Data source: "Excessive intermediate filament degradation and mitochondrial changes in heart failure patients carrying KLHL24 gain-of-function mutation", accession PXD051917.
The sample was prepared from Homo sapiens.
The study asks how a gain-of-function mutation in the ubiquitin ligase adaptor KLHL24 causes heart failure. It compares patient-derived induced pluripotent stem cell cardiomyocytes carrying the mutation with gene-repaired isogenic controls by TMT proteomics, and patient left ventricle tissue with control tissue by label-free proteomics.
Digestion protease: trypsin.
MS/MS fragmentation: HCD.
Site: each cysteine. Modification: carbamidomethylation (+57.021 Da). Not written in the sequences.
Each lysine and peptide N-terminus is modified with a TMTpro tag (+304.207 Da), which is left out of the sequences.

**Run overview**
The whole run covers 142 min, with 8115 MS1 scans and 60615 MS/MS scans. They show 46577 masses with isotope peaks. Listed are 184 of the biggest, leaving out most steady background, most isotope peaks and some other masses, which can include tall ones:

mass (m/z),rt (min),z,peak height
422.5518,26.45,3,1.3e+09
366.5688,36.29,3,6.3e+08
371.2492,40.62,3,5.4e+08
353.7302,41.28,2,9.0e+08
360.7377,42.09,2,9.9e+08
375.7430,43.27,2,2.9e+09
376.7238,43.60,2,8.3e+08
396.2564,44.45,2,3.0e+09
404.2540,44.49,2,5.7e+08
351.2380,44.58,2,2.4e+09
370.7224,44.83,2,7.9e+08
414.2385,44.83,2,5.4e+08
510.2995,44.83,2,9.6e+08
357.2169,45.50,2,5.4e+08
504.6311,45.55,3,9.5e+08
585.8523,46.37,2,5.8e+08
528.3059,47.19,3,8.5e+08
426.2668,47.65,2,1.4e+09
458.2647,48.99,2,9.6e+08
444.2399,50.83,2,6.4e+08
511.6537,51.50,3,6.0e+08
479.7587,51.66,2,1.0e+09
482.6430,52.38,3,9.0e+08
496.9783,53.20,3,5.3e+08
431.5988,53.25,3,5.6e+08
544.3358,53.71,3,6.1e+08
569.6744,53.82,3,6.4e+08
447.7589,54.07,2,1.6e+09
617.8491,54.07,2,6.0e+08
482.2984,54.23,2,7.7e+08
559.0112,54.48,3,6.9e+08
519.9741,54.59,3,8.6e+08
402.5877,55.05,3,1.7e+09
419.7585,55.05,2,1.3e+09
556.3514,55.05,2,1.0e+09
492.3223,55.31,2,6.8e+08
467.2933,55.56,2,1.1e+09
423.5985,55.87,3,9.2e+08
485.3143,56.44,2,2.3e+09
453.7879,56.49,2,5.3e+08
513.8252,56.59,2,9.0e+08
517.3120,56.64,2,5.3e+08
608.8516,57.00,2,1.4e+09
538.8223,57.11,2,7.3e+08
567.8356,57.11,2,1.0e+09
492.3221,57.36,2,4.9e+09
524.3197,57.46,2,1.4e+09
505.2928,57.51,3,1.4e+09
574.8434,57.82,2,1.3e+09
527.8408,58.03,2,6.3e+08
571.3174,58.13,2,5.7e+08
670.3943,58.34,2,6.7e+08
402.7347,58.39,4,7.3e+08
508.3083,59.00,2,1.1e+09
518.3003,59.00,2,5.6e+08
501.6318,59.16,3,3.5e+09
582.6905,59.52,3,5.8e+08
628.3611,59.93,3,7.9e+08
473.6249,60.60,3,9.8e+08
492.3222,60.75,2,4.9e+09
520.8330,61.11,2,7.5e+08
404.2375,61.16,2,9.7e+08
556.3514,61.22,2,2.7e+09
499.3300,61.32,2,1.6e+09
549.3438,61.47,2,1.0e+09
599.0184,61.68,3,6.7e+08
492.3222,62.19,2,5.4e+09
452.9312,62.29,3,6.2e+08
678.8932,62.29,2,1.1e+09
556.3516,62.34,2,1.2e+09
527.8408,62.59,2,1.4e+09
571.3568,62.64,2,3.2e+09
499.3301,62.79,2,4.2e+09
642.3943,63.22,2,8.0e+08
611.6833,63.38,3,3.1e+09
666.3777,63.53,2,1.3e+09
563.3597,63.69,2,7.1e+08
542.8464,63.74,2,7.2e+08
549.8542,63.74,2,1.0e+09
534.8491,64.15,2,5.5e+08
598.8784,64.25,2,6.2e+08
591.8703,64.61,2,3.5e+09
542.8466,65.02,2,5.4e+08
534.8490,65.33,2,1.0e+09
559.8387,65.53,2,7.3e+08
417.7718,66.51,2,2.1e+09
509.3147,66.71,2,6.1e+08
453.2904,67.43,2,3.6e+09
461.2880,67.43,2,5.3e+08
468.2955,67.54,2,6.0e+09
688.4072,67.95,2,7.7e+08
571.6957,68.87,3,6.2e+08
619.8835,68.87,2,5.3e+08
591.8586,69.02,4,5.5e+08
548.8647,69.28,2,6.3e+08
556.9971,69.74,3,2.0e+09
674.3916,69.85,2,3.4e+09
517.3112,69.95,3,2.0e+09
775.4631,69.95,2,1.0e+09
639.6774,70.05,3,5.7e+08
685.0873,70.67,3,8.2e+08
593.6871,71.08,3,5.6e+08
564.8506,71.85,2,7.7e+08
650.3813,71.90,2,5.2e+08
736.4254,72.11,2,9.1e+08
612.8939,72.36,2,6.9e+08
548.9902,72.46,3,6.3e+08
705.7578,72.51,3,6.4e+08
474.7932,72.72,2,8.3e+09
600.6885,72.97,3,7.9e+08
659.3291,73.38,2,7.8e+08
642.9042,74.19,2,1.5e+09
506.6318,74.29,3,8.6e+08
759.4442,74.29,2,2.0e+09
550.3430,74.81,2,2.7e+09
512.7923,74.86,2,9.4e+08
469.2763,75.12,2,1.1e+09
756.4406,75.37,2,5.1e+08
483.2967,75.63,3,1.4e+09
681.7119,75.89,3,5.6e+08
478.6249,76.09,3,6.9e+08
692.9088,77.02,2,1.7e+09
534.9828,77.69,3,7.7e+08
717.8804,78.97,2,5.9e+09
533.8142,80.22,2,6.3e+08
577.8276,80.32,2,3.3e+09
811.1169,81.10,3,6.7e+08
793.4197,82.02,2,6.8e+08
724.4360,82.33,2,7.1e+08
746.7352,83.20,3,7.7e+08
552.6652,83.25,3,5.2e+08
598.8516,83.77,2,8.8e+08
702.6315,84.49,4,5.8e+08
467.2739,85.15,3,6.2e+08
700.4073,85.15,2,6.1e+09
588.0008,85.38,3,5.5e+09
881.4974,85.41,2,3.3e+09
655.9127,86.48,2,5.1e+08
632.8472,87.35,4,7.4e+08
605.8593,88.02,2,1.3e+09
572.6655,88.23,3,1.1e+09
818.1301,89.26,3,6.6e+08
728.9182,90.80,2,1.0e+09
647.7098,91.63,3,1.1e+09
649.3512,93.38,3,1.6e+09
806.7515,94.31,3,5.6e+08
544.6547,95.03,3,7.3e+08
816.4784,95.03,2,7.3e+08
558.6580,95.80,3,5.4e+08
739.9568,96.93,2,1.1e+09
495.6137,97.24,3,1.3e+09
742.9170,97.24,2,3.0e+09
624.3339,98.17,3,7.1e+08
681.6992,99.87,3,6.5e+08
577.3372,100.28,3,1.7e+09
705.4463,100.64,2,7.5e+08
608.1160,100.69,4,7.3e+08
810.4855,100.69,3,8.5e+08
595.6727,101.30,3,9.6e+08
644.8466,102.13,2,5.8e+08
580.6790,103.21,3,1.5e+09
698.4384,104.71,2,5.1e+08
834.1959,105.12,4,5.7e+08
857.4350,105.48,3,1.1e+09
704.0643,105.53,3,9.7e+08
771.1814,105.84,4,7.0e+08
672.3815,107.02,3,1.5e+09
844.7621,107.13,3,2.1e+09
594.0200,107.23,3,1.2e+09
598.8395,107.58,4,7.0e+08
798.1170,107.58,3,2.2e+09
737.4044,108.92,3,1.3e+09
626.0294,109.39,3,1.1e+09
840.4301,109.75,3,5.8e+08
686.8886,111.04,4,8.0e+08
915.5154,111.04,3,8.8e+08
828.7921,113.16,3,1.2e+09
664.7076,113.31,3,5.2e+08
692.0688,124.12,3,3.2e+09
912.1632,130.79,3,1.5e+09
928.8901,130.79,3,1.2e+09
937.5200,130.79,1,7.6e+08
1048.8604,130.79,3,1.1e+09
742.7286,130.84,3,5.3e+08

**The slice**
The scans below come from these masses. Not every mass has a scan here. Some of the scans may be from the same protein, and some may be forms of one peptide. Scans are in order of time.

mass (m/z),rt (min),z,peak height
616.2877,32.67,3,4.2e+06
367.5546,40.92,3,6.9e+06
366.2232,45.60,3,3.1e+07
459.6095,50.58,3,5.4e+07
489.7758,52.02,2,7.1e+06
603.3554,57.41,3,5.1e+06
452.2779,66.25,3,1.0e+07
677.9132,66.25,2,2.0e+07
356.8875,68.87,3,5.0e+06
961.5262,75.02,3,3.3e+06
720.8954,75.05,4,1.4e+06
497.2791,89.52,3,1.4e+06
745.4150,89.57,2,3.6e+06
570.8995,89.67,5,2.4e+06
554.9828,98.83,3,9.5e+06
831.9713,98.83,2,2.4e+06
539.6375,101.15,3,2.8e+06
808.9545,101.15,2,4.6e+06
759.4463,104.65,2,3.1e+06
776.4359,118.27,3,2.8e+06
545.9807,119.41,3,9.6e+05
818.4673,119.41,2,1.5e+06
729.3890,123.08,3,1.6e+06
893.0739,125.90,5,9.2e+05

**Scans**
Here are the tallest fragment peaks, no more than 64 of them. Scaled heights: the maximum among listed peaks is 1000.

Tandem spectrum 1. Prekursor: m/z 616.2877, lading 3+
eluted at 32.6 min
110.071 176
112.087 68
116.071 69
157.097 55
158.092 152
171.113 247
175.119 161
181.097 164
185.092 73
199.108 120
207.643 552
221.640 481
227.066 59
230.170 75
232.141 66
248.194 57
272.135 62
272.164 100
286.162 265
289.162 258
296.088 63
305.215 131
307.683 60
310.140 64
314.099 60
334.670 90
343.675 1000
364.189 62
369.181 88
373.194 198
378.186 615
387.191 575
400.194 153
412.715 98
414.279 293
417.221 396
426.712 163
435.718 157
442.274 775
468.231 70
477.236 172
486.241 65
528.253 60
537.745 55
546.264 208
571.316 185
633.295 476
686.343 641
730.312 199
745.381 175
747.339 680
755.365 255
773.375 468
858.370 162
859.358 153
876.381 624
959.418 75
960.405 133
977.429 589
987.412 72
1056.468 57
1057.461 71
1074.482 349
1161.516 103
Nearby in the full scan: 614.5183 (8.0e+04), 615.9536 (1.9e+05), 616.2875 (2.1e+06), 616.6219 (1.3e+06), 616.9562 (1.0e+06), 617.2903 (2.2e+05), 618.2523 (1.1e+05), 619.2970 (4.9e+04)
Match: HEDSPTENSEQGGR (prob. 0.99)
Protein: Apoptosis-stimulating of p53 protein 1 (PPP1R13B, Q96KQ4)
Peak identities:
| m/z | ion |
|---|---|
| 343.675 | b3²⁺ |
| 442.274 | b1 |
| 747.339 | y7 |
| 686.343 | b3 |
| 876.381 | y8 |
| 378.186 | b4-H2O²⁺ |
| 977.429 | y9 |
| 387.191 | b4²⁺ |
| 221.640 | b1²⁺ |
| 633.295 | y6 |
| 773.375 | b4 |
| 417.221 | y4 |
| 1074.482 | y10 |
| 414.279 | a1 |
| 286.162 | b2²⁺ |
| 289.162 | y3 |
| 755.365 | b4-H2O |
| 171.113 | internal PT-CO |
| 546.264 | y5 |
| 730.312 | y7-NH3 |
| 571.316 | b2 |
| 110.071 | immonium H |
| 745.381 | a4 |
| 477.236 | b6-H2O²⁺ |
| 181.097 | internal PT-H2O |
| 426.712 | b5-H2O²⁺ |
| 858.370 | y8-H2O |
| 175.119 | y1 |
| 435.718 | b5²⁺ |
| 859.358 | y8-NH3 |
| 400.194 | y4-NH3 |
| 158.092 | y1-NH3 |
| 960.405 | y9-NH3 |
| 305.215 | cleaved tag |
| 199.108 | internal PT |
| 1161.516 | y11 |
| 334.670 | b3-H2O²⁺ |
| 959.418 | y9-H2O |
| 185.092 | internal SP |
| 1057.461 | y10-NH3 |
| 112.087 | immonium R-NH3 |
| 232.141 | y2 |
| 486.241 | b6²⁺ |
| 272.135 | y3-NH3 |
| 528.253 | y5-H2O |
| 1056.468 | y10-H2O |
| 157.097 | internal SP-CO |
| 537.745 | y10²⁺ |

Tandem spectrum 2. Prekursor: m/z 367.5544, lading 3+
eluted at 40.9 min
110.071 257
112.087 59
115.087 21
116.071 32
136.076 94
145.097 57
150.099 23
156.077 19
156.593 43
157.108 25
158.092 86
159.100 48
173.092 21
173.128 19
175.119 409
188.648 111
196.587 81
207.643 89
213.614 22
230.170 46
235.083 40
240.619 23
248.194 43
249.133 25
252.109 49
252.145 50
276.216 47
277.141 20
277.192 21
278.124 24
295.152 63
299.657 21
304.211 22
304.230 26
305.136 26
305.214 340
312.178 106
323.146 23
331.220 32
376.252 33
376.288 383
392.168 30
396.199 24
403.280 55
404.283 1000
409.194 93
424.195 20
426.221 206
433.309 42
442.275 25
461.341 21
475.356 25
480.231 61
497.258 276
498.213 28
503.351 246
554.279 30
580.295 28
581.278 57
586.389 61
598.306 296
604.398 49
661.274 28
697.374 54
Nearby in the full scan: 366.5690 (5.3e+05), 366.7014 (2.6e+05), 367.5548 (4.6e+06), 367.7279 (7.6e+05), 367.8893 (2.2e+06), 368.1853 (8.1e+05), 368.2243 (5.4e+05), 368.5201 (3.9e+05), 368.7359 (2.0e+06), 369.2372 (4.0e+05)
Match: VVTANHR (prob. 0.99)
Protein: GTPase-activating protein and VPS9 domain-containing protein 1 (GAPVD1, Q14C86)
Peak identities:
| m/z | ion |
|---|---|
| 404.283 | b1 |
| 175.119 | y1 |
| 376.288 | a1 |
| 305.214 | cleaved tag |
| 598.306 | y5 |
| 497.258 | y4 |
| 110.071 | immonium H |
| 503.351 | b2 |
| 426.221 | y3 |
| 312.178 | y2 |
| 409.194 | y3-NH3 |
| 158.092 | y1-NH3 |
| 295.152 | y2-NH3 |
| 480.231 | y4-NH3 |
| 586.389 | b3-H2O |
| 112.087 | immonium R-NH3 |
| 145.097 | internal TA-CO |
| 581.278 | y5-NH3 |
| 697.374 | y6 |
| 252.109 | internal NH |
| 604.398 | b3 |
| 156.593 | y2²⁺ |
| 580.295 | y5-H2O |
| 249.133 | y4²⁺ |
| 157.108 | y1-H2O |
| 475.356 | a2 |
| 240.619 | y4-NH3²⁺ |
| 323.146 | internal ANH |
| 213.614 | y3²⁺ |
| 299.657 | y5²⁺ |
| 173.092 | internal TA |
| 424.195 | internal TANH |

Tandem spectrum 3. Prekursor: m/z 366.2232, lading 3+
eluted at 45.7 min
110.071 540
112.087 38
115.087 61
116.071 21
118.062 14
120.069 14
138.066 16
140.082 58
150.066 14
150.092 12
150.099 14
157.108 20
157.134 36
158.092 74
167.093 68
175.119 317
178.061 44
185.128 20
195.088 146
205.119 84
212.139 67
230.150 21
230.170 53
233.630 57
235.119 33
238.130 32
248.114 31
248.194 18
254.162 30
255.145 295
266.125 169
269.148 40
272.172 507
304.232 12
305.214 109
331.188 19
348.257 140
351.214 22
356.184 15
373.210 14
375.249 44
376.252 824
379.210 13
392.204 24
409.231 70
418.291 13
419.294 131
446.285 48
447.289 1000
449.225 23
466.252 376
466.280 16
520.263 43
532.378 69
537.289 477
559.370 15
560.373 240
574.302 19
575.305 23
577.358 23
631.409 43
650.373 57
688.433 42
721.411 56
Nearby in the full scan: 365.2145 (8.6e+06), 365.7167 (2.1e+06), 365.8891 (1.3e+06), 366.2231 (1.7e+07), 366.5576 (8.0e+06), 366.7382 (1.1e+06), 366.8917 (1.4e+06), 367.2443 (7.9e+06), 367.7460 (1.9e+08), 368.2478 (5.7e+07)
Match: AALAGHPR (prob. 0.99)
Protein: Platelet-activating factor acetylhydrolase IB subunit alpha1 (PAFAH1B3, Q15102)
Peak identities:
| m/z | ion |
|---|---|
| 447.289 | b2 |
| 376.252 | b1 |
| 110.071 | immonium H |
| 272.172 | y2 |
| 537.289 | y5 |
| 466.252 | y4 |
| 175.119 | y1 |
| 255.145 | y2-NH3 |
| 560.373 | b3 |
| 266.125 | internal AGH |
| 195.088 | internal GH |
| 348.257 | a1 |
| 419.294 | a2 |
| 305.214 | cleaved tag |
| 205.119 | y3²⁺ |
| 158.092 | y1-NH3 |
| 409.231 | y3 |
| 532.378 | a3 |
| 167.093 | internal GH-CO |
| 650.373 | y6 |
| 233.630 | y4²⁺ |
| 721.411 | y7 |
| 520.263 | y5-NH3 |
| 631.409 | b4 |
| 688.433 | b5 |
| 269.148 | y5²⁺ |
| 112.087 | immonium R-NH3 |
| 157.134 | internal AL-CO |
| 235.119 | internal HP |
| 254.162 | y2-H2O |
| 392.204 | y3-NH3 |
| 449.225 | y4-NH3 |
| 157.108 | y1-H2O |
| 185.128 | internal AL |
| 379.210 | internal LAGH |

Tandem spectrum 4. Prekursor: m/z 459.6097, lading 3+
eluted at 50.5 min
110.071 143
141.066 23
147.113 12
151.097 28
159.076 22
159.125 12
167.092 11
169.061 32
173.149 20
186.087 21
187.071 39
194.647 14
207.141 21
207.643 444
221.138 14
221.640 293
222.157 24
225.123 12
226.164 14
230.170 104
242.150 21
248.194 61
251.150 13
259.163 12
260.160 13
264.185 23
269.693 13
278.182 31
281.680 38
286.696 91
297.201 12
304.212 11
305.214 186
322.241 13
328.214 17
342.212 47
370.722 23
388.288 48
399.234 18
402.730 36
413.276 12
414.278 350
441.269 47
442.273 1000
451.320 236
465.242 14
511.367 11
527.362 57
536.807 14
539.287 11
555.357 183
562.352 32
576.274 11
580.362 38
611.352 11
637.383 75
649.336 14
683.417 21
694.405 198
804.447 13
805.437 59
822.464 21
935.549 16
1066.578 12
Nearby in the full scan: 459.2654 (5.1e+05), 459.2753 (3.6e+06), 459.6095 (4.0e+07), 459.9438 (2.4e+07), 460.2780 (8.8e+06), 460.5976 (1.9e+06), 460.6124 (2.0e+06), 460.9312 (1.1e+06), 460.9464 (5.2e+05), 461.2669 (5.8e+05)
Match: HLQGGEK (prob. 0.99)
Protein: Cell cycle and apoptosis regulator protein 2 (CCAR2, Q8N163)
Peak identities:
| m/z | ion |
|---|---|
| 442.273 | b1 |
| 414.278 | a1 |
| 221.640 | b1²⁺ |
| 451.320 | y1 |
| 694.405 | y4 |
| 305.214 | cleaved tag |
| 555.357 | b2 |
| 110.071 | immonium H |
| 637.383 | y3 |
| 805.437 | y5-NH3 |
| 527.362 | a2 |
| 342.212 | b3²⁺ |
| 187.071 | internal GE |
| 580.362 | y2 |
| 281.680 | y2-H2O²⁺ |
| 402.730 | y5-H2O²⁺ |
| 562.352 | y2-H2O |
| 169.061 | internal GE-H2O |
| 278.182 | b2²⁺ |
| 370.722 | b4²⁺ |
| 159.076 | internal GE-CO |
| 242.150 | internal LQ |
| 822.464 | y5 |
| 186.087 | internal QG |
| 683.417 | b3 |
| 399.234 | b5²⁺ |
| 935.549 | y6 |
| 226.164 | y1²⁺ |
| 804.447 | y5-H2O |

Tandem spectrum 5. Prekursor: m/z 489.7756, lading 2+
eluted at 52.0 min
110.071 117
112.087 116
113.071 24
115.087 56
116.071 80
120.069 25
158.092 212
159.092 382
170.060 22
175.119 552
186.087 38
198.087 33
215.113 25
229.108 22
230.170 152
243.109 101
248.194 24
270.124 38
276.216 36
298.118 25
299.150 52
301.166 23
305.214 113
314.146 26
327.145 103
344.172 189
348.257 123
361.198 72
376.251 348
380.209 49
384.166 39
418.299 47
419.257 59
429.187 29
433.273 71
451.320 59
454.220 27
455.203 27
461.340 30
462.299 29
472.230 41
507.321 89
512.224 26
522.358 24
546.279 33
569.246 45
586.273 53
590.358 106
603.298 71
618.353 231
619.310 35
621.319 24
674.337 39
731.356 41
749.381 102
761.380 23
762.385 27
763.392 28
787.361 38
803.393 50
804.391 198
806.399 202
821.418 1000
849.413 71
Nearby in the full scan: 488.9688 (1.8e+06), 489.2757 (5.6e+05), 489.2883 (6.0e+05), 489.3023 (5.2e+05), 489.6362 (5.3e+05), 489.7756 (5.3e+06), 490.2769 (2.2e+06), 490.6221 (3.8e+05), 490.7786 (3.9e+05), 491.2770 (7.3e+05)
Match: AGGAGWR (prob. 0.45); alternatively AGGAWGR (prob. 0.20)
The peaks leave doubt about the order of one residue pair.
Peak identities for the first candidate:
| m/z | ion |
|---|---|
| 175.119 | y1 |
| 159.092 | immonium W |
| 376.251 | b1 |
| 618.353 | b5 |
| 158.092 | y1-NH3 |
| 344.172 | y2-NH3 |
| 348.257 | a1 |
| 112.087 | immonium R-NH3 |
| 305.214 | cleaved tag |
| 590.358 | a5 |
| 243.109 | internal GGAG |
| 361.198 | y2 |
| 433.273 | b2 |
| 603.298 | y6 |
| 586.273 | y6-NH3 |
| 472.230 | y4-NH3 |
| 186.087 | internal GGA |
| 546.279 | y5 |
| 462.299 | a3 |

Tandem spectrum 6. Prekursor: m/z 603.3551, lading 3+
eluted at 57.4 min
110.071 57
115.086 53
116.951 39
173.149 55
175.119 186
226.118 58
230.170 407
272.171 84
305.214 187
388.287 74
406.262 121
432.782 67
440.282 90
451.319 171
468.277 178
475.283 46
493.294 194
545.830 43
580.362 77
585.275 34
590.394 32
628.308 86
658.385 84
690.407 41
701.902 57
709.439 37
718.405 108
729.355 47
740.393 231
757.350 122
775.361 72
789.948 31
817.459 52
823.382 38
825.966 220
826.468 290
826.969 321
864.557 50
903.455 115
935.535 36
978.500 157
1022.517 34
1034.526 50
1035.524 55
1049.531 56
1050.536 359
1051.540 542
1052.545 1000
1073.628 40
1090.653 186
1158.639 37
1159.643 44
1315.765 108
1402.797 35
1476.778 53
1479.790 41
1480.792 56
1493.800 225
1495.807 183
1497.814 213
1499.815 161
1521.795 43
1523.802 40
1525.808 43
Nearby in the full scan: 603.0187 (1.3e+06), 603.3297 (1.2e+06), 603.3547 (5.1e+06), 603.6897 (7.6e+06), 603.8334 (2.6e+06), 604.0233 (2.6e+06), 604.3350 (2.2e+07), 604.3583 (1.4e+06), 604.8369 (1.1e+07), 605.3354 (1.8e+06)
Match: TSPQPESGIKR (prob. 0.99)
Protein: RILP-like protein 1 (RILPL1, Q5EBL4)
Peak identities:
| m/z | ion |
|---|---|
| 493.294 | b2 |
| 305.214 | cleaved tag |
| 1090.653 | y7 |
| 175.119 | y1 |
| 406.262 | b1 |
| 1315.765 | y9 |
| 718.405 | b4 |
| 658.385 | y9²⁺ |
| 432.782 | y5²⁺ |
| 701.902 | y10²⁺ |
| 864.557 | y5 |
| 475.283 | b2-H2O |
| 545.830 | y7²⁺ |
| 690.407 | a4 |
| 1073.628 | y7-NH3 |
| 1402.797 | y10 |
| 590.394 | y2-NH3 |

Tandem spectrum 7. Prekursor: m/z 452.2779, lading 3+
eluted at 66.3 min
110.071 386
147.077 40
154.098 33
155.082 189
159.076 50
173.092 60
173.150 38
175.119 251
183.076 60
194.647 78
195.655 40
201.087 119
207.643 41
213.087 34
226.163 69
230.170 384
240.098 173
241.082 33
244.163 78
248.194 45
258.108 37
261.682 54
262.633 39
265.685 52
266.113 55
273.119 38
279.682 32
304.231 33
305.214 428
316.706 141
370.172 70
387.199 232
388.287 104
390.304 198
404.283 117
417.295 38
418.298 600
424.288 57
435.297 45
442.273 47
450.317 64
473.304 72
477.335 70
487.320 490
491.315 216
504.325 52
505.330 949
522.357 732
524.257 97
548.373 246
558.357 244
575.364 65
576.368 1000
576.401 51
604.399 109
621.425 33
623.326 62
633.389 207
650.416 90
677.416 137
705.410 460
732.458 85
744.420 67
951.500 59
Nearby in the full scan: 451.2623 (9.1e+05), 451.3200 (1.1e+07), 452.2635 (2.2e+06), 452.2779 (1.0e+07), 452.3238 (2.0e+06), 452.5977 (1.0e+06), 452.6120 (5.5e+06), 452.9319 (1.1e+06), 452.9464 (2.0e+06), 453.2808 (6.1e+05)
Match: LSAEQAK (prob. 0.99)
Protein: Cell cycle and apoptosis regulator protein 2 (CCAR2, Q8N163) (or a close relative)
Peak identities:
| m/z | ion |
|---|---|
| 576.368 | b3 |
| 505.330 | b2 |
| 522.357 | y2 |
| 418.298 | b1 |
| 487.320 | b2-H2O |
| 705.410 | b4 |
| 305.214 | cleaved tag |
| 548.373 | a3 |
| 558.357 | b3-H2O |
| 633.389 | y3-NH3 |
| 390.304 | a1 |
| 240.098 | internal EQ-H2O |
| 677.416 | a4 |
| 201.087 | internal AE |
| 650.416 | y3 |
| 477.335 | a2 |
| 226.163 | y1²⁺ |
| 183.076 | internal AE-H2O |
| 173.092 | internal AE-CO |
| 261.682 | y2²⁺ |
| 159.076 | internal SA |
| 258.108 | internal EQ |
Probably co-isolated: VSLQVHPDR, charge 3, m/z 452.26; its peaks: y1 175.119, y3 387.199, b2 491.315, y4 524.257, b3 604.399, y5 623.326, b4 732.458, y8 951.500

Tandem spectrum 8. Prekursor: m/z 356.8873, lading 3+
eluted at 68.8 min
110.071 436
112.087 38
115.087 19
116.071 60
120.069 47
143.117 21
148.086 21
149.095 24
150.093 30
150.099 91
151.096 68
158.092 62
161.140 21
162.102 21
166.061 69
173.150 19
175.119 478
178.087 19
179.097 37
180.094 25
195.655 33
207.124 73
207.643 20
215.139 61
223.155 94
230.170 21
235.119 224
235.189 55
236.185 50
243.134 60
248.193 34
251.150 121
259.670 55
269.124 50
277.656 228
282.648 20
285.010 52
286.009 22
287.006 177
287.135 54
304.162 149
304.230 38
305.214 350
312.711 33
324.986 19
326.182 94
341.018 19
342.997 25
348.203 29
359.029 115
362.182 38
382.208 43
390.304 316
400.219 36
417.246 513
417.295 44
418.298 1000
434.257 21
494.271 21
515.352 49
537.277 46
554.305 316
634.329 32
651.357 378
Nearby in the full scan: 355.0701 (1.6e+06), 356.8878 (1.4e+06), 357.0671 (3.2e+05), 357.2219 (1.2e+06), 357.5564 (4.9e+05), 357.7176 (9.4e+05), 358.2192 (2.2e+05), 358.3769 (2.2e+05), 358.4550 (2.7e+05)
Match: none found

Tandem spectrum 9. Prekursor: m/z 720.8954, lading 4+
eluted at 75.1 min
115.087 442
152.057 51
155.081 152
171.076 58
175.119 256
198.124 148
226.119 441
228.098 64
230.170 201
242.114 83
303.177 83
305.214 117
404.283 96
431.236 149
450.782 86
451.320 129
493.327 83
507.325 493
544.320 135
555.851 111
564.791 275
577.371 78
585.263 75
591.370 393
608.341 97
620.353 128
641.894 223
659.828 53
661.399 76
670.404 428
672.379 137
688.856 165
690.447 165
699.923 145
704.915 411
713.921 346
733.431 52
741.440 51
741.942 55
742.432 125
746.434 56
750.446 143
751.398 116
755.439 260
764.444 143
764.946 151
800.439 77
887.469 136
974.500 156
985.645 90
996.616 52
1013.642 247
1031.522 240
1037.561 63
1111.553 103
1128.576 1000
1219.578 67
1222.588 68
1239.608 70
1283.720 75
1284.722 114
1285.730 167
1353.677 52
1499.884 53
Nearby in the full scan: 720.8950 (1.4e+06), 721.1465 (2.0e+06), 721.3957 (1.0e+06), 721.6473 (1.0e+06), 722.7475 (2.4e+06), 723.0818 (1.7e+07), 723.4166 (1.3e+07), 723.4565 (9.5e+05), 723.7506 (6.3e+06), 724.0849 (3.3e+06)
Match: QRPTLLPATGSTPQPGSSQQIQQR (prob. 0.99)
Protein: Apoptosis-stimulating of p53 protein 1 (PPP1R13B, Q96KQ4)
Peak identities:
| m/z | ion |
|---|---|
| 1128.576 | y10 |
| 507.325 | b6²⁺ |
| 226.119 | internal PQ |
| 670.404 | b10²⁺ |
| 704.915 | b11-H2O²⁺ |
| 591.370 | b8²⁺ |
| 713.921 | b11²⁺ |
| 564.791 | y10²⁺ |
| 755.439 | b12-H2O²⁺ |
| 175.119 | y1 |
| 1013.642 | b6 |
| 1031.522 | y9 |
| 641.894 | b9²⁺ |
| 974.500 | y8 |
| 155.081 | internal PG |
| 764.946 | b12²⁺ isotope |
| 431.236 | y3 |
| 198.124 | internal PQ-CO |
| 764.444 | b12²⁺ |
| 672.379 | y5 |
| 887.469 | y7 |
| 544.320 | y4 |
| 305.214 | cleaved tag |
| 555.851 | b7²⁺ |
| 1111.553 | y10-NH3 |
| 985.645 | a6 |
| 450.782 | b5²⁺ |
| 242.114 | internal PGS |
| 303.177 | y2 |
| 800.439 | y6 |
| 661.399 | b10-H2O²⁺ |
| 585.263 | internal PGSSQQ |
| 1239.608 | y11-NH3 |
| 996.616 | b6-NH3 |
| 1353.677 | y12 |
Probably co-isolated: VSEMPAAK, charge 2, m/z 720.92; its peaks: y1 451.320, b3 620.353, y4 690.447, b4 751.398, y7 1037.561

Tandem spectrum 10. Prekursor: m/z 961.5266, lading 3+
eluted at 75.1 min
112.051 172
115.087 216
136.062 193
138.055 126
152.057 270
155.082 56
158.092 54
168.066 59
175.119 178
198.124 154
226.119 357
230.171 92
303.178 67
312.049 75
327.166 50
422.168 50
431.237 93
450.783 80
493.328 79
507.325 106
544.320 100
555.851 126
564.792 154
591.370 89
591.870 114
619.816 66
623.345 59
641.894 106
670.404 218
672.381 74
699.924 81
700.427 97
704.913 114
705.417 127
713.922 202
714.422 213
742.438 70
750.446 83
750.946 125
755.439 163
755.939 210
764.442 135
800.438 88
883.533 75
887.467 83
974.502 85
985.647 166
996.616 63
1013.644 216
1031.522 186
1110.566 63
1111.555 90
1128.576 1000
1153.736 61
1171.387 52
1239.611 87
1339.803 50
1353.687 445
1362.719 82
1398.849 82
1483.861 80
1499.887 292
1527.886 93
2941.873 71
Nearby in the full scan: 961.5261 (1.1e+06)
Match: QRPTLLPATGSTPQPGSSQQIQQR at M+2 (prob. 0.99)
Protein: Apoptosis-stimulating of p53 protein 1 (PPP1R13B, Q96KQ4)
Peak identities:
| m/z | ion |
|---|---|
| 1128.576 | y10 |
| 1353.687 | y12 |
| 226.119 | internal PQ |
| 1499.887 | a12 |
| 670.404 | b10²⁺ |
| 1013.644 | b6 |
| 714.422 | b11²⁺ isotope |
| 755.939 | b12-H2O²⁺ isotope |
| 713.922 | b11²⁺ |
| 1031.522 | y9 |
| 175.119 | y1 |
| 985.647 | a6 |
| 755.439 | b12-H2O²⁺ |
| 564.792 | y10²⁺ |
| 198.124 | internal PQ-CO |
| 764.442 | b12²⁺ |
| 705.417 | b11-H2O²⁺ isotope |
| 555.851 | b7²⁺ |
| 591.870 | b8²⁺ isotope |
| 704.913 | b11-H2O²⁺ |
| 507.325 | b6²⁺ |
| 641.894 | b9²⁺ |
| 544.320 | y4 |
| 431.237 | y3 |
| 1527.886 | b12 |
| 1111.555 | y10-NH3 |
| 591.370 | b8²⁺ |
| 800.438 | y6 |
| 1239.611 | y11-NH3 |
| 974.502 | y8 |
| 887.467 | y7 |
| 450.783 | b5²⁺ |
| 883.533 | b5-NH3 |
| 672.381 | y5 |
| 303.178 | y2 |
| 619.816 | y11-H2O²⁺ |
| 1110.566 | y10-H2O |
| 996.616 | b6-NH3 |
| 155.082 | internal PG |
| 158.092 | y1-NH3 |
| 1339.803 | b10 |
| 327.166 | internal TPQ |

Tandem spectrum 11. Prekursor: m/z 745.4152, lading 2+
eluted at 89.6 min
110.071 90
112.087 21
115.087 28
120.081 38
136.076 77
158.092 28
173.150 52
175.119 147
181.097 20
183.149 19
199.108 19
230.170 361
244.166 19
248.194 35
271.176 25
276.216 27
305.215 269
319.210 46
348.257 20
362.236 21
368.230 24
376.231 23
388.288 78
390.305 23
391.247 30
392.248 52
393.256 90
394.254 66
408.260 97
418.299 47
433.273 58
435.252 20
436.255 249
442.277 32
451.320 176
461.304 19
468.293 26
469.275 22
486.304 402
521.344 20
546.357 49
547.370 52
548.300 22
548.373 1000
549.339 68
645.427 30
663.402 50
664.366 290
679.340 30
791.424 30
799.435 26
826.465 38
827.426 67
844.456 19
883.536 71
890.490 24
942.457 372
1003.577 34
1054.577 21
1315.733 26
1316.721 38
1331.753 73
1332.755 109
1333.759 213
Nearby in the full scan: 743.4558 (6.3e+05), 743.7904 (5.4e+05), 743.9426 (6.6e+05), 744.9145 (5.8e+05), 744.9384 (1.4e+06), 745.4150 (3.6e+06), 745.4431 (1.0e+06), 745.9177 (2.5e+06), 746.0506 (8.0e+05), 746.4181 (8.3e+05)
Match: MLDYDPK (prob. 0.99)
Protein: Dual specificity tyrosine-phosphorylation-regulated kinase 1A (DYRK1A, Q13627)
Peak identities:
| m/z | ion |
|---|---|
| 548.373 | y2 |
| 942.457 | b5 |
| 664.366 | b3 |
| 305.215 | cleaved tag |
| 436.255 | b1 |
| 451.320 | y1 |
| 408.260 | a1 |
| 136.076 | immonium Y |
| 549.339 | b2 |
| 827.426 | b4 |
| 663.402 | y3 |
| 826.465 | y4 |
| 799.435 | a4 |
| 1054.577 | y6 |
| 521.344 | a2 |
Probably co-isolated: GALVGSVDPTLR, charge 2, m/z 744.94; its peaks: y1 175.119, b2 433.273, y4 486.304, b3 546.357, b4 645.427, y8 844.456, b8 1003.577

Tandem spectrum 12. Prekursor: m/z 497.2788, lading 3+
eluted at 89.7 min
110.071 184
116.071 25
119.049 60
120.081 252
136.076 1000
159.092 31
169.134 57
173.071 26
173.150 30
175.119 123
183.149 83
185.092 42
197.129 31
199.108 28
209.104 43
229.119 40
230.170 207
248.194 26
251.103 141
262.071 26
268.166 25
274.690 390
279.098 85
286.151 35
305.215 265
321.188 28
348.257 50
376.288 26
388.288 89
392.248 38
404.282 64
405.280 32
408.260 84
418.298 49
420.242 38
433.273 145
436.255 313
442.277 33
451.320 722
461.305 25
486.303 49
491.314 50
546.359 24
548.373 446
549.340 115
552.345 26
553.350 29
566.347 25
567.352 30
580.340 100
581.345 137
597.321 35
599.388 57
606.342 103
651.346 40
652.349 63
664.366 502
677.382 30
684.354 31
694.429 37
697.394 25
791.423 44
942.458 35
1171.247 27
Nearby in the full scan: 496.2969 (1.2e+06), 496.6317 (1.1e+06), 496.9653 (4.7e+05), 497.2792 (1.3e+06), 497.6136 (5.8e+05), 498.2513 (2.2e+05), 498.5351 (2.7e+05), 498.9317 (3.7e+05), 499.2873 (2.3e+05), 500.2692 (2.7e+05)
Same neutral mass as scan 11, at another charge and at about the same time. Recurring here: scan 11's b1, b2, b3, b5, y1 and y2.
Match: MLDYDPK (prob. 0.90)
Protein: Dual specificity tyrosine-phosphorylation-regulated kinase 1A (DYRK1A, Q13627)
Peak identities:
| m/z | ion |
|---|---|
| 136.076 | immonium Y |
| 451.320 | y1 |
| 664.366 | b3 |
| 548.373 | y2 |
| 274.690 | y2²⁺ |
| 436.255 | b1 |
| 305.215 | cleaved tag |
| 251.103 | internal DY-CO |
| 549.340 | b2 |
| 279.098 | internal DY |
| 408.260 | a1 |
| 229.119 | internal LD |
| 942.458 | b5 |

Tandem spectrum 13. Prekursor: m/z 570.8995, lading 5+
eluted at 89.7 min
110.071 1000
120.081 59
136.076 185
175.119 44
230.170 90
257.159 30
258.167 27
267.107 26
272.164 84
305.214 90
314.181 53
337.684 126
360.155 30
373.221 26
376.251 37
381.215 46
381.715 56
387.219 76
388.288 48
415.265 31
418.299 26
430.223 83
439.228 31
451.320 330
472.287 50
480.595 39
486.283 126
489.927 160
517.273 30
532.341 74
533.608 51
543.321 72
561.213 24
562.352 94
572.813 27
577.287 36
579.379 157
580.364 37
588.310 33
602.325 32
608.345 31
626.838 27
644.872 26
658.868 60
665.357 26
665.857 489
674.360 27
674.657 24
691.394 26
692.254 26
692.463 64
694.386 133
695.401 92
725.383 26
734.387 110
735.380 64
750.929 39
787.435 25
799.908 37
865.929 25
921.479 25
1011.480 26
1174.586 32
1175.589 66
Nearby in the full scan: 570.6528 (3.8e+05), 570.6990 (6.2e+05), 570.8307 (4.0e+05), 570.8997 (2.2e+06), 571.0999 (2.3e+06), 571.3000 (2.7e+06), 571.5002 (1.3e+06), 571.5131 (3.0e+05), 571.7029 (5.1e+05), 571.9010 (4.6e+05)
Match: GNERPIPFDHMMYEHLQK (prob. 0.99)
Protein: Apoptosis-stimulating of p53 protein 1 (PPP1R13B, Q96KQ4)
Peak identities:
| m/z | ion |
|---|---|
| 110.071 | immonium H |
| 665.857 | b9²⁺ |
| 451.320 | y1 |
| 136.076 | immonium Y |
| 489.927 | b10³⁺ |
| 579.379 | y2 |
| 486.283 | b6²⁺ |
| 734.387 | b10²⁺ |
| 562.352 | y2-NH3 |
| 305.214 | cleaved tag |
| 692.463 | y3 |
| 120.081 | immonium F |
| 533.608 | b11³⁺ |
| 381.215 | b4²⁺ |
| 799.908 | b11²⁺ |
| 577.287 | b12³⁺ |
| 608.345 | b8²⁺ |
| 415.265 | y4²⁺ |
| 360.155 | internal PFD |
| 626.838 | y7²⁺ |
| 267.107 | internal EH |
| 725.383 | b10-H2O²⁺ |
| 1011.480 | b14²⁺ |
| 561.213 | internal MYEH |
| 674.657 | b14³⁺ |

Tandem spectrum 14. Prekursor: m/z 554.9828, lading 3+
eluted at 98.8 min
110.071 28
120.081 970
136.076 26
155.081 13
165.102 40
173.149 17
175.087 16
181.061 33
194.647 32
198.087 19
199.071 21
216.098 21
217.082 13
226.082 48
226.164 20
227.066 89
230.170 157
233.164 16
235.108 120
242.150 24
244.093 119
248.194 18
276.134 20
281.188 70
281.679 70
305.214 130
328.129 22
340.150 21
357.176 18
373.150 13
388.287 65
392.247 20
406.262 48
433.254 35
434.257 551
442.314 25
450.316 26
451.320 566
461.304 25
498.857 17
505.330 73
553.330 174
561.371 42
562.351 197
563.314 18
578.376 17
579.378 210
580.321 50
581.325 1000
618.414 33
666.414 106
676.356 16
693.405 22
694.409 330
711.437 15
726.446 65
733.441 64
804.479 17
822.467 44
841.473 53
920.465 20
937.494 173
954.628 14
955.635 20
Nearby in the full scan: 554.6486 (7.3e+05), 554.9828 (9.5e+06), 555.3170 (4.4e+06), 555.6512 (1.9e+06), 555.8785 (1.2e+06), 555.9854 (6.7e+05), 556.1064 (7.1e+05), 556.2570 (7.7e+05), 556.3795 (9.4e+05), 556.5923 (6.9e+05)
Match: EFIQDFQK (prob. 0.99)
Protein: GTPase-activating protein and VPS9 domain-containing protein 1 (GAPVD1, Q14C86)
Peak identities:
| m/z | ion |
|---|---|
| 581.325 | b2 |
| 120.081 | immonium F |
| 451.320 | y1 |
| 434.257 | b1 |
| 694.409 | b3 |
| 579.378 | y2 |
| 562.351 | y2-NH3 |
| 553.330 | a2 |
| 937.494 | b5 |
| 305.214 | cleaved tag |
| 244.093 | internal QD |
| 666.414 | a3 |
| 281.679 | y2-NH3²⁺ |
| 726.446 | y3 |
| 841.473 | y4 |
| 406.262 | a1 |
| 822.467 | b4 |
| 561.371 | y2-H2O |
| 242.150 | internal IQ |
| 216.098 | internal QD-CO |
| 276.134 | internal FQ |
| 920.465 | b5-NH3 |
| 226.164 | y1²⁺ |
| 357.176 | internal IQD |
| 563.314 | b2-H2O |

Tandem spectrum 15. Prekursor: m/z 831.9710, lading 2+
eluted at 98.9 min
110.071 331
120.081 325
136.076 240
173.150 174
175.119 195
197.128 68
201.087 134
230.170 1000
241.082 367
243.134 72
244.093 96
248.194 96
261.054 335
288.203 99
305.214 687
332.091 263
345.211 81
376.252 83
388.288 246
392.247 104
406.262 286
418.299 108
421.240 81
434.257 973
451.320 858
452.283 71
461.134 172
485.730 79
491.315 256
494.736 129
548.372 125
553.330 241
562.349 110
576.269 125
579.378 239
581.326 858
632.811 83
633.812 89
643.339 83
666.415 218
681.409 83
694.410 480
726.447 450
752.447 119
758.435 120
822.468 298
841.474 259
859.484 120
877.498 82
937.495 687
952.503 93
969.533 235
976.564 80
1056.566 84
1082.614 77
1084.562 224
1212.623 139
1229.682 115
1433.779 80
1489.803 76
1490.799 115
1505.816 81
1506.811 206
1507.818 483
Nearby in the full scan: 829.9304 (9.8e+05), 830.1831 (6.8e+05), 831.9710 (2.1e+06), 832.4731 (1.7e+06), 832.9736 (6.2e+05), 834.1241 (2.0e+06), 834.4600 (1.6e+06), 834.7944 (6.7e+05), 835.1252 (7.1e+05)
Same neutral mass as scan 14, at another charge and at about the same time. Shared peaks include that scan's b2, b3, b4, b5, y1, y2, y3 and y4.
Match: EFIQDFQK (prob. 0.99)
Protein: GTPase-activating protein and VPS9 domain-containing protein 1 (GAPVD1, Q14C86)
Peak identities:
| m/z | ion |
|---|---|
| 434.257 | b1 |
| 451.320 | y1 |
| 581.326 | b2 |
| 305.214 | cleaved tag |
| 937.495 | b5 |
| 694.410 | b3 |
| 726.447 | y3 |
| 120.081 | immonium F |
| 822.468 | b4 |
| 406.262 | a1 |
| 841.474 | y4 |
| 553.330 | a2 |
| 579.378 | y2 |
| 969.533 | y5 |
| 1084.562 | b6 |
| 666.415 | a3 |
| 1212.623 | b7 |
| 1229.682 | y7 |
| 562.349 | y2-NH3 |
| 244.093 | internal QD |
| 952.503 | y5-NH3 |
| 1056.566 | a6 |
| 421.240 | y4²⁺ |
| 1082.614 | y6 |
Probably co-isolated: SVPTSTVFYPSDGVATEK, charge 3, m/z 831.78; its peaks: b2 491.315, y3 681.409, y4 752.447, b6 877.498, b7 976.564

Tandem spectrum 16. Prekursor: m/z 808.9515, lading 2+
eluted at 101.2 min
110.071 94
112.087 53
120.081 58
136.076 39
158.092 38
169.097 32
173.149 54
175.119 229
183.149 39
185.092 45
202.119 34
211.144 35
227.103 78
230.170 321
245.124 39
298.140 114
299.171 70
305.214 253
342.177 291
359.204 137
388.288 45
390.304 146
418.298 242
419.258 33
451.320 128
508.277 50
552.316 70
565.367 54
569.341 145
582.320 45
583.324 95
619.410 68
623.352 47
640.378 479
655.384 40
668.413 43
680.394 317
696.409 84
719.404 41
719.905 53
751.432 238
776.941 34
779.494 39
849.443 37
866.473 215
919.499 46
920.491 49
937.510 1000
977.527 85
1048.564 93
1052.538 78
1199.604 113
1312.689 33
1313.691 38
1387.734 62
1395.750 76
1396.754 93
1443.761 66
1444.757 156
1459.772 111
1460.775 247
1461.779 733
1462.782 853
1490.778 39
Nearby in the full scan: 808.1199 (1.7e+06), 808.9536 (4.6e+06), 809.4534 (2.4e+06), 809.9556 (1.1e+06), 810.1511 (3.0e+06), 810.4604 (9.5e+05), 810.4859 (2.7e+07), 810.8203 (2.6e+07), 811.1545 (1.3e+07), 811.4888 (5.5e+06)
Match: LFDAPEAPLPSR (prob. 0.99)
Protein: Serine/threonine-protein kinase mTOR (MTOR, P42345)
Peak identities:
| m/z | ion |
|---|---|
| 937.510 | y9 |
| 640.378 | y6 |
| 680.394 | b3 |
| 342.177 | y3-NH3 |
| 305.214 | cleaved tag |
| 418.298 | b1 |
| 751.432 | b4 |
| 175.119 | y1 |
| 866.473 | y8 |
| 390.304 | a1 |
| 569.341 | y5 |
| 359.204 | y3 |
| 298.140 | internal APE |
| 1199.604 | y11 |
| 1048.564 | b7 |
| 977.527 | b6 |
| 227.103 | internal PE |
| 1052.538 | y10 |
| 552.316 | y5-NH3 |
| 120.081 | immonium F |
| 565.367 | b2 |
| 112.087 | immonium R-NH3 |
| 508.277 | internal PEAPL |
| 920.491 | y9-NH3 |
| 623.352 | y6-NH3 |
| 919.499 | y9-H2O |
| 185.092 | internal PS |
| 245.124 | y2-NH3 |
| 183.149 | internal PL-CO |
| 158.092 | y1-NH3 |
| 849.443 | y8-NH3 |
| 211.144 | internal PL |
| 169.097 | internal AP |

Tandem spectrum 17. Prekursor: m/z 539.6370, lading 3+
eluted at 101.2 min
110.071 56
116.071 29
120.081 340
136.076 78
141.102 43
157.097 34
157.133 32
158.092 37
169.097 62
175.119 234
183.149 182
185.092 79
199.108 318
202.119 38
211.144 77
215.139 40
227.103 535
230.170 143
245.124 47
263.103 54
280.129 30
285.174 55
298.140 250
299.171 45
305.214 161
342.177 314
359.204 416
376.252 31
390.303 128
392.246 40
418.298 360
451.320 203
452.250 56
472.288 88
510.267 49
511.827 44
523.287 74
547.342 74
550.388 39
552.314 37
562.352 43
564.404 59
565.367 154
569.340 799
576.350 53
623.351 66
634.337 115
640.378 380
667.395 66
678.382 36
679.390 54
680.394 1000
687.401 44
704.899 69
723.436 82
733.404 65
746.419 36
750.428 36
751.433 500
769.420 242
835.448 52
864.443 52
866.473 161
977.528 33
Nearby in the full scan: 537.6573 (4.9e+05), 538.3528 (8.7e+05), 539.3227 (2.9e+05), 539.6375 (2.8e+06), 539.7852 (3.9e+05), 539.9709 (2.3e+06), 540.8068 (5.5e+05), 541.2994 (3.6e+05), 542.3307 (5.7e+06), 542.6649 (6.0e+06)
The same neutral mass as scan 16, at another charge and at about the same time. Shared peaks include that scan's b3, b4, b6, y1, y3, y5, y6 and y8.
Match: LFDAPEAPLPSR (prob. 0.99)
Protein: Serine/threonine-protein kinase mTOR (MTOR, P42345)
Peak identities:
| m/z | ion |
|---|---|
| 680.394 | b3 |
| 569.340 | y5 |
| 227.103 | internal PE |
| 751.433 | b4 |
| 359.204 | y3 |
| 640.378 | y6 |
| 418.298 | b1 |
| 120.081 | immonium F |
| 199.108 | internal PE-CO |
| 342.177 | y3-NH3 |
| 298.140 | internal APE |
| 769.420 | y7 |
| 175.119 | y1 |
| 183.149 | internal PL-CO |
| 866.473 | y8 |
| 305.214 | cleaved tag |
| 565.367 | b2 |
| 390.303 | a1 |
| 472.288 | y4 |
| 723.436 | a4 |
| 185.092 | internal PS |
| 211.144 | internal PL |
| 623.351 | y6-NH3 |
| 169.097 | internal AP |
| 285.174 | y5²⁺ |
| 263.103 | internal FD |
| 245.124 | y2-NH3 |
| 141.102 | internal AP-CO |
| 158.092 | y1-NH3 |
| 552.314 | y5-NH3 |
| 157.097 | internal PS-CO |
| 977.528 | b6 |
| 280.129 | internal APE-H2O |

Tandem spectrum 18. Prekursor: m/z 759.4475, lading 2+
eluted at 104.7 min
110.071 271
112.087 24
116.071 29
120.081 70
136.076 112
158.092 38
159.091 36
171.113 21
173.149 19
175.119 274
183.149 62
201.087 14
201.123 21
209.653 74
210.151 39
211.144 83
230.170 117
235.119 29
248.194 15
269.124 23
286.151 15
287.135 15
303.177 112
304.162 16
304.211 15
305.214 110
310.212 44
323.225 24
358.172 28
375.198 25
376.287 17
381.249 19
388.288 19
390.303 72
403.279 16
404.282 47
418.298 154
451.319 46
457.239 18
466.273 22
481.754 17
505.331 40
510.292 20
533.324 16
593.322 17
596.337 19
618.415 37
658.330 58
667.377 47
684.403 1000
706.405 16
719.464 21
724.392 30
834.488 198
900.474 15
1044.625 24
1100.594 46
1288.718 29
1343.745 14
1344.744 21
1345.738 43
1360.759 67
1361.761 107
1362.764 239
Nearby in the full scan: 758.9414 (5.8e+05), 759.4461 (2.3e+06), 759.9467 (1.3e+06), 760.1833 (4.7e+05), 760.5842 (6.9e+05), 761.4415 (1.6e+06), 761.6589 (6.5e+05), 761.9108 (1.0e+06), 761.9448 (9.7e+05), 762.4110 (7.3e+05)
Match: LSLTDPLVAER (prob. 0.99)
Protein: Platelet glycoprotein Ib beta chain (GP1BB, P13224)
Peak identities:
| m/z | ion |
|---|---|
| 684.403 | y6 |
| 175.119 | y1 |
| 834.488 | b5 |
| 418.298 | b1 |
| 305.214 | cleaved tag |
| 211.144 | internal PL |
| 390.303 | a1 |
| 183.149 | internal PL-CO |
| 667.377 | y6-NH3 |
| 1100.594 | y10 |
| 310.212 | internal PLV |
| 505.331 | b2 |
| 158.092 | y1-NH3 |
| 618.415 | b3 |
| 358.172 | y3-NH3 |
| 375.198 | y3 |
| 112.087 | immonium R-NH3 |
| 1044.625 | b7 |
| 719.464 | b4 |
| 171.113 | internal VA |
| 201.123 | internal SL |
| 510.292 | internal PLVAE |
| 381.249 | internal PLVA |
| 457.239 | y4-NH3 |
| 304.162 | y2 |
| 286.151 | y2-H2O |
| 287.135 | y2-NH3 |
| 900.474 | y8 |
| 201.087 | internal AE |

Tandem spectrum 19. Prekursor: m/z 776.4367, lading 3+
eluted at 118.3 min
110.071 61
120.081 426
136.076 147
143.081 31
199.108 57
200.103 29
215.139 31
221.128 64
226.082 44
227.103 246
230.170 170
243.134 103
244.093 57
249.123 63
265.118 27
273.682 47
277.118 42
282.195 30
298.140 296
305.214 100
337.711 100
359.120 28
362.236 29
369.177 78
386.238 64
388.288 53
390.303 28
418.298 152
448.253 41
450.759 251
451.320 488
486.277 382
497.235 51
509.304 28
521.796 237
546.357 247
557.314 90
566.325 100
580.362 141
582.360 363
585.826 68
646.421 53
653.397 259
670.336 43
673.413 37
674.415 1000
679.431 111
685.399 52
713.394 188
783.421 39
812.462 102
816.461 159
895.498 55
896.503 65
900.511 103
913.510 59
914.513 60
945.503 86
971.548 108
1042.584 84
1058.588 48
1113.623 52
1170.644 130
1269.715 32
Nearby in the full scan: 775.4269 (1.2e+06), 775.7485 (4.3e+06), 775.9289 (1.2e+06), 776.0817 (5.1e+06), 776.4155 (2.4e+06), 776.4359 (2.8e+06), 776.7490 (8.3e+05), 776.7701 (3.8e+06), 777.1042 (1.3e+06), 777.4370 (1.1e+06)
Match: LQQPEAAAGVLEYAMK (prob. 0.99)
Protein: Serine/threonine-protein kinase mTOR (MTOR, P42345)
Peak identities:
| m/z | ion |
|---|---|
| 674.415 | b3 |
| 451.320 | y1 |
| 582.360 | y2 |
| 298.140 | internal PEA |
| 653.397 | y3 |
| 546.357 | b2 |
| 227.103 | internal PE |
| 816.461 | y4 |
| 418.298 | b1 |
| 136.076 | immonium Y |
| 1170.644 | b9 |
| 971.548 | b6 |
| 243.134 | internal LE |
| 900.511 | b5 |
| 305.214 | cleaved tag |
| 945.503 | y5 |
| 1042.584 | b7 |
| 369.177 | internal PEAA |
| 199.108 | internal PE-CO |
| 646.421 | a3 |
| 1113.623 | b8 |
| 497.235 | internal PEAAAG |
| 1058.588 | y6 |
| 1269.715 | b10 |
| 215.139 | internal LE-CO |
| 143.081 | internal AA |
| 200.103 | internal AAG |
| 390.303 | a1 |
Probably co-isolated: GFGFVTFENEDVVEK, charge 3, m/z 775.75; its peaks: b2 509.304, b3 566.325, y2 580.362, y3 679.431, b4 713.394, b5 812.462, b6 913.510

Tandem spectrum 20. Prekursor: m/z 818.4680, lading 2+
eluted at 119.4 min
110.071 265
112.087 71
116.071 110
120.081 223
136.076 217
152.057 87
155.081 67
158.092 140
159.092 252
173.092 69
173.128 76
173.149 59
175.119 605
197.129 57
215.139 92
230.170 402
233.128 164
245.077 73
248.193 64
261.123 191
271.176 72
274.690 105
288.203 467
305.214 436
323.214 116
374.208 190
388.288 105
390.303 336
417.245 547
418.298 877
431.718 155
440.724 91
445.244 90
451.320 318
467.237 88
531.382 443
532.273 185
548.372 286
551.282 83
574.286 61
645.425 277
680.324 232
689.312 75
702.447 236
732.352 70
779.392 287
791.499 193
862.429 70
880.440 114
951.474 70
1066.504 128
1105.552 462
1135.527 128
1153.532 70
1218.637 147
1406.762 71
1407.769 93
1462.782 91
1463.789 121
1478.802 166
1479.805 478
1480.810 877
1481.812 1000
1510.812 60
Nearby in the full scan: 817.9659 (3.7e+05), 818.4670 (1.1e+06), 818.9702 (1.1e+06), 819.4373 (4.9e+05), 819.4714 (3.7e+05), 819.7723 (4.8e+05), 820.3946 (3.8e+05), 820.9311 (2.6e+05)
Match: LLPYLAEDELR (prob. 0.99)
Protein: Platelet glycoprotein Ib beta chain (GP1BB, P13224)
Peak identities:
| m/z | ion |
|---|---|
| 418.298 | b1 |
| 175.119 | y1 |
| 417.245 | y3 |
| 288.203 | y2 |
| 1105.552 | y9 |
| 531.382 | b2 |
| 305.214 | cleaved tag |
| 390.303 | a1 |
| 136.076 | immonium Y |
| 791.499 | b4 |
| 374.208 | internal LPY |
| 532.273 | y4 |
| 1218.637 | y10 |
| 158.092 | y1-NH3 |
| 445.244 | internal PYLA |
| 689.312 | internal PYLAED |
| 271.176 | y2-NH3 |
| 112.087 | immonium R-NH3 |
| 732.352 | y6 |
| 574.286 | internal PYLAE |

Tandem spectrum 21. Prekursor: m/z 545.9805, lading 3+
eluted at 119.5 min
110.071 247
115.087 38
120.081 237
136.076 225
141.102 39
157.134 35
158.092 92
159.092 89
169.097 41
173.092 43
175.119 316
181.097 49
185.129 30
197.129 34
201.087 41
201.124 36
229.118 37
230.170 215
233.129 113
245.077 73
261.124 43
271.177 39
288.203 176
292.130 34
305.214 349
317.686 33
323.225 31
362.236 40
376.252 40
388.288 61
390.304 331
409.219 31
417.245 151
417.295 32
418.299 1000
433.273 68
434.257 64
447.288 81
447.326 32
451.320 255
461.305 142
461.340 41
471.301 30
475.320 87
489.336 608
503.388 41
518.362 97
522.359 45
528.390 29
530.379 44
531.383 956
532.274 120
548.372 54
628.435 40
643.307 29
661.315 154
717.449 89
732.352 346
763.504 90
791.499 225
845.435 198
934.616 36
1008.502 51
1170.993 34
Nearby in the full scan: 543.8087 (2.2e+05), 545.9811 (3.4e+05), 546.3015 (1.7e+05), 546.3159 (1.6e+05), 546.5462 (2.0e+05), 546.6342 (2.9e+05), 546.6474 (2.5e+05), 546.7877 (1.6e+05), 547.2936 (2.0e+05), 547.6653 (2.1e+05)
Same neutral mass as scan 20, at another charge and at about the same time. Recurring here: scan 20's b1, b2, b4, y1, y2, y3, y4 and y6.
Match: LLPYLAEDELR (prob. 0.99)
Protein: Platelet glycoprotein Ib beta chain (GP1BB, P13224)
Peak identities:
| m/z | ion |
|---|---|
| 418.299 | b1 |
| 531.383 | b2 |
| 305.214 | cleaved tag |
| 732.352 | y6 |
| 390.304 | a1 |
| 175.119 | y1 |
| 136.076 | immonium Y |
| 791.499 | b4 |
| 845.435 | y7 |
| 288.203 | y2 |
| 661.315 | y5 |
| 417.245 | y3 |
| 532.274 | y4 |
| 233.129 | internal PY-CO |
| 158.092 | y1-NH3 |
| 763.504 | a4 |
| 245.077 | internal ED |
| 1008.502 | y8 |
| 261.124 | internal PY |
| 173.092 | internal AE-CO |
| 503.388 | a2 |
| 201.087 | internal AE |
| 628.435 | b3 |
| 271.177 | y2-NH3 |
| 157.134 | internal LA-CO |
| 185.129 | internal LA |
| 643.307 | y5-H2O |

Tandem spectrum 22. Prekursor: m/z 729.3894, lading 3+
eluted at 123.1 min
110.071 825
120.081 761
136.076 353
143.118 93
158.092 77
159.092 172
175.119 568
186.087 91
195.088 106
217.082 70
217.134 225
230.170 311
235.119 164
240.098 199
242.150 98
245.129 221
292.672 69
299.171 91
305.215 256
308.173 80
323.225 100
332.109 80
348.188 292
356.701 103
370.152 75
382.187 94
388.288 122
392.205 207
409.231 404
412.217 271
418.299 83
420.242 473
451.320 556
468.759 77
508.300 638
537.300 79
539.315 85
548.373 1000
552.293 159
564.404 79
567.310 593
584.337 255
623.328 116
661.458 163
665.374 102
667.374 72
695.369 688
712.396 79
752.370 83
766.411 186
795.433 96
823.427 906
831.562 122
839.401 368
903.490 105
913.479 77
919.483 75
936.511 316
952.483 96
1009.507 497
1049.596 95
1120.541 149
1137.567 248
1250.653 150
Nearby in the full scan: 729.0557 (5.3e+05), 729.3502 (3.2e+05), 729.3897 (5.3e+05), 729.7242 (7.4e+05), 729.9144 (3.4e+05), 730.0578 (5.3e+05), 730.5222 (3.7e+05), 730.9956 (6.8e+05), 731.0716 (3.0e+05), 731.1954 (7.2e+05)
Match: DFQQLLQGISEDVPHR (prob. 0.99)
Protein: Integrator complex subunit 6 (INTS6, Q9UL03)
Peak identities:
| m/z | ion |
|---|---|
| 823.427 | b4 |
| 110.071 | immonium H |
| 120.081 | immonium F |
| 695.369 | b3 |
| 508.300 | y4 |
| 567.310 | b2 |
| 175.119 | y1 |
| 1009.507 | y9 |
| 420.242 | b1 |
| 409.231 | y3 |
| 839.401 | y7 |
| 936.511 | b5 |
| 305.215 | cleaved tag |
| 1137.567 | y10 |
| 392.205 | y3-NH3 |
| 235.119 | internal PH |
| 1250.653 | y11 |
| 1120.541 | y10-NH3 |
| 623.328 | y5 |
| 242.150 | internal QL |
| 795.433 | a4 |
| 952.483 | y8 |
| 1049.596 | b6 |
| 299.171 | internal LQG |
| 186.087 | internal QG |
| 539.315 | a2 |
| 752.370 | y6 |
| 332.109 | internal SED |
| 158.092 | y1-NH3 |
| 919.483 | b5-NH3 |
| 667.374 | a3 |
| 217.082 | internal SE |

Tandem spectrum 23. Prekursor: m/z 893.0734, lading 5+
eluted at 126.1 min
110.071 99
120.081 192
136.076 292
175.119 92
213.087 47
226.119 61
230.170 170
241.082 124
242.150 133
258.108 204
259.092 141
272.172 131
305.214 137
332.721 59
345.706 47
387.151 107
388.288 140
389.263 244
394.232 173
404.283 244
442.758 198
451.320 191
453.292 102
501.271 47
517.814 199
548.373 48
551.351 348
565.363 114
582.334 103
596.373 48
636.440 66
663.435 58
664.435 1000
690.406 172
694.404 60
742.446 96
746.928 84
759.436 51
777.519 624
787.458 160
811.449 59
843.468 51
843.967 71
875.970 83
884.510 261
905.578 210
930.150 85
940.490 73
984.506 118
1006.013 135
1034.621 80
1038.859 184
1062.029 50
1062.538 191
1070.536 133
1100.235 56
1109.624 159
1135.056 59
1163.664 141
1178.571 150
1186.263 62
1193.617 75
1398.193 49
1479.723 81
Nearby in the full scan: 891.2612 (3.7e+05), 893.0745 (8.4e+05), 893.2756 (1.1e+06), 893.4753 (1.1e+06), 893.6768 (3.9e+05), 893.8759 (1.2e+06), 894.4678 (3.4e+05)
Match: VFLLQEELAYYKSEEMEEENRIPQPPPIAHPR (prob. 0.99)
Protein: RILP-like protein 1 (RILPL1, Q5EBL4)
Peak identities:
| m/z | ion |
|---|---|
| 664.435 | b3 |
| 777.519 | b4 |
| 551.351 | b2 |
| 136.076 | immonium Y |
| 884.510 | y8 |
| 404.283 | b1 |
| 905.578 | b5 |
| 258.108 | internal QE |
| 442.758 | y8²⁺ |
| 120.081 | immonium F |
| 1062.538 | y24³⁺ |
| 1038.859 | y23³⁺ |
| 394.232 | y7²⁺ |
| 690.406 | y6 |
| 787.458 | y7 |
| 1109.624 | y10 |
| 1178.571 | y20²⁺ |
| 259.092 | internal EE |
| 1163.664 | b7 |
| 305.214 | cleaved tag |
| 1006.013 | y17²⁺ |
| 1070.536 | y18²⁺ |
| 242.150 | internal LQ |
| 272.172 | y2 |
| 241.082 | internal EE-H2O |
| 984.506 | y22³⁺ |
| 387.151 | internal QEE |
| 110.071 | immonium H |
| 175.119 | y1 |
| 930.150 | y21³⁺ |
| 746.928 | y13²⁺ |
| 875.970 | y15²⁺ |
| 1034.621 | b6 |
| 940.490 | y16²⁺ |
| 636.440 | a3 |
| 1186.263 | y27³⁺ |
| 226.119 | internal PQ |
| 1135.056 | y19²⁺ |
| 811.449 | y14²⁺ |
| 1100.235 | y25³⁺ |
| 759.436 | internal YYK |
| 1062.029 | y18-NH3²⁺ |
| 596.373 | internal YK |
| 345.706 | y6²⁺ |

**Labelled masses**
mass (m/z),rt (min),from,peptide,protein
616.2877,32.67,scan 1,HEDSPTENSEQGGR,PPP1R13B
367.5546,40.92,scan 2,VVTANHR,GAPVD1
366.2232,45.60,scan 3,AALAGHPR,PAFAH1B3
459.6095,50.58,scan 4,HLQGGEK,CCAR2
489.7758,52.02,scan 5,AGGAGWR (only a guess),-
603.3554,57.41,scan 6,TSPQPESGIKR,RILPL1
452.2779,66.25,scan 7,LSAEQAK,CCAR2 (or a close relative)
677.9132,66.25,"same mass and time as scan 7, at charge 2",LSAEQAK,CCAR2 (or a close relative)
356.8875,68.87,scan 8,unknown,-
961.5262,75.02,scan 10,QRPTLLPATGSTPQPGSSQQIQQR at M+2,PPP1R13B
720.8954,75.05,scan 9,QRPTLLPATGSTPQPGSSQQIQQR,PPP1R13B
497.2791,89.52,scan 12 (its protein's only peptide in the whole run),MLDYDPK,DYRK1A (rests on one peptide)
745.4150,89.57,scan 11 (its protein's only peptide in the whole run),MLDYDPK,DYRK1A (rests on one peptide)
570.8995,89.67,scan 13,GNERPIPFDHMMYEHLQK,PPP1R13B
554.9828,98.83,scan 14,EFIQDFQK,GAPVD1
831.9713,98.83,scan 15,EFIQDFQK,GAPVD1
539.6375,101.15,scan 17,LFDAPEAPLPSR,MTOR
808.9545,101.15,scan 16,LFDAPEAPLPSR,MTOR
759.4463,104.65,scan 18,LSLTDPLVAER,GP1BB
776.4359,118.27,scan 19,LQQPEAAAGVLEYAMK,MTOR
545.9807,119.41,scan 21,LLPYLAEDELR,GP1BB
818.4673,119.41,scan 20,LLPYLAEDELR,GP1BB
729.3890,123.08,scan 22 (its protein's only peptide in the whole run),DFQQLLQGISEDVPHR,INTS6 (rests on one peptide)
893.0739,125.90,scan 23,VFLLQEELAYYKSEEMEEENRIPQPPPIAHPR,RILPL1

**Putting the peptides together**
- Scans 1, 9, 10 and 13: 3 peptides of Apoptosis-stimulating of p53 protein 1 (PPP1R13B, Q96KQ4). These scans cover residues 51-68, 82-95 and 498-521 of its 1090 residues.
- Scans 2, 14 and 15: 2 peptides of GTPase-activating protein and VPS9 domain-containing protein 1 (GAPVD1, Q14C86). These scans cover residues 1267-1274 and 1354-1360 of its 1478 residues.
- Scans 4 and 7: 2 peptides of Cell cycle and apoptosis regulator protein 2 (CCAR2, Q8N163). These scans cover residues 48-54 and 736-742 of its 923 residues. 1 of the peptides could also come from a close relative.
- Scans 6 and 23: 2 peptides of RILP-like protein 1 (RILPL1, Q5EBL4). These scans cover residues 313-355 of its 403 residues.
- Scans 16, 17 and 19: 2 peptides of Serine/threonine-protein kinase mTOR (MTOR, P42345). These scans cover residues 1121-1132 and 1423-1438 of its 2549 residues.
- Scans 18, 20 and 21: 2 peptides of Platelet glycoprotein Ib beta chain (GP1BB, P13224). These scans cover residues 128-138 and 190-200 of its 206 residues.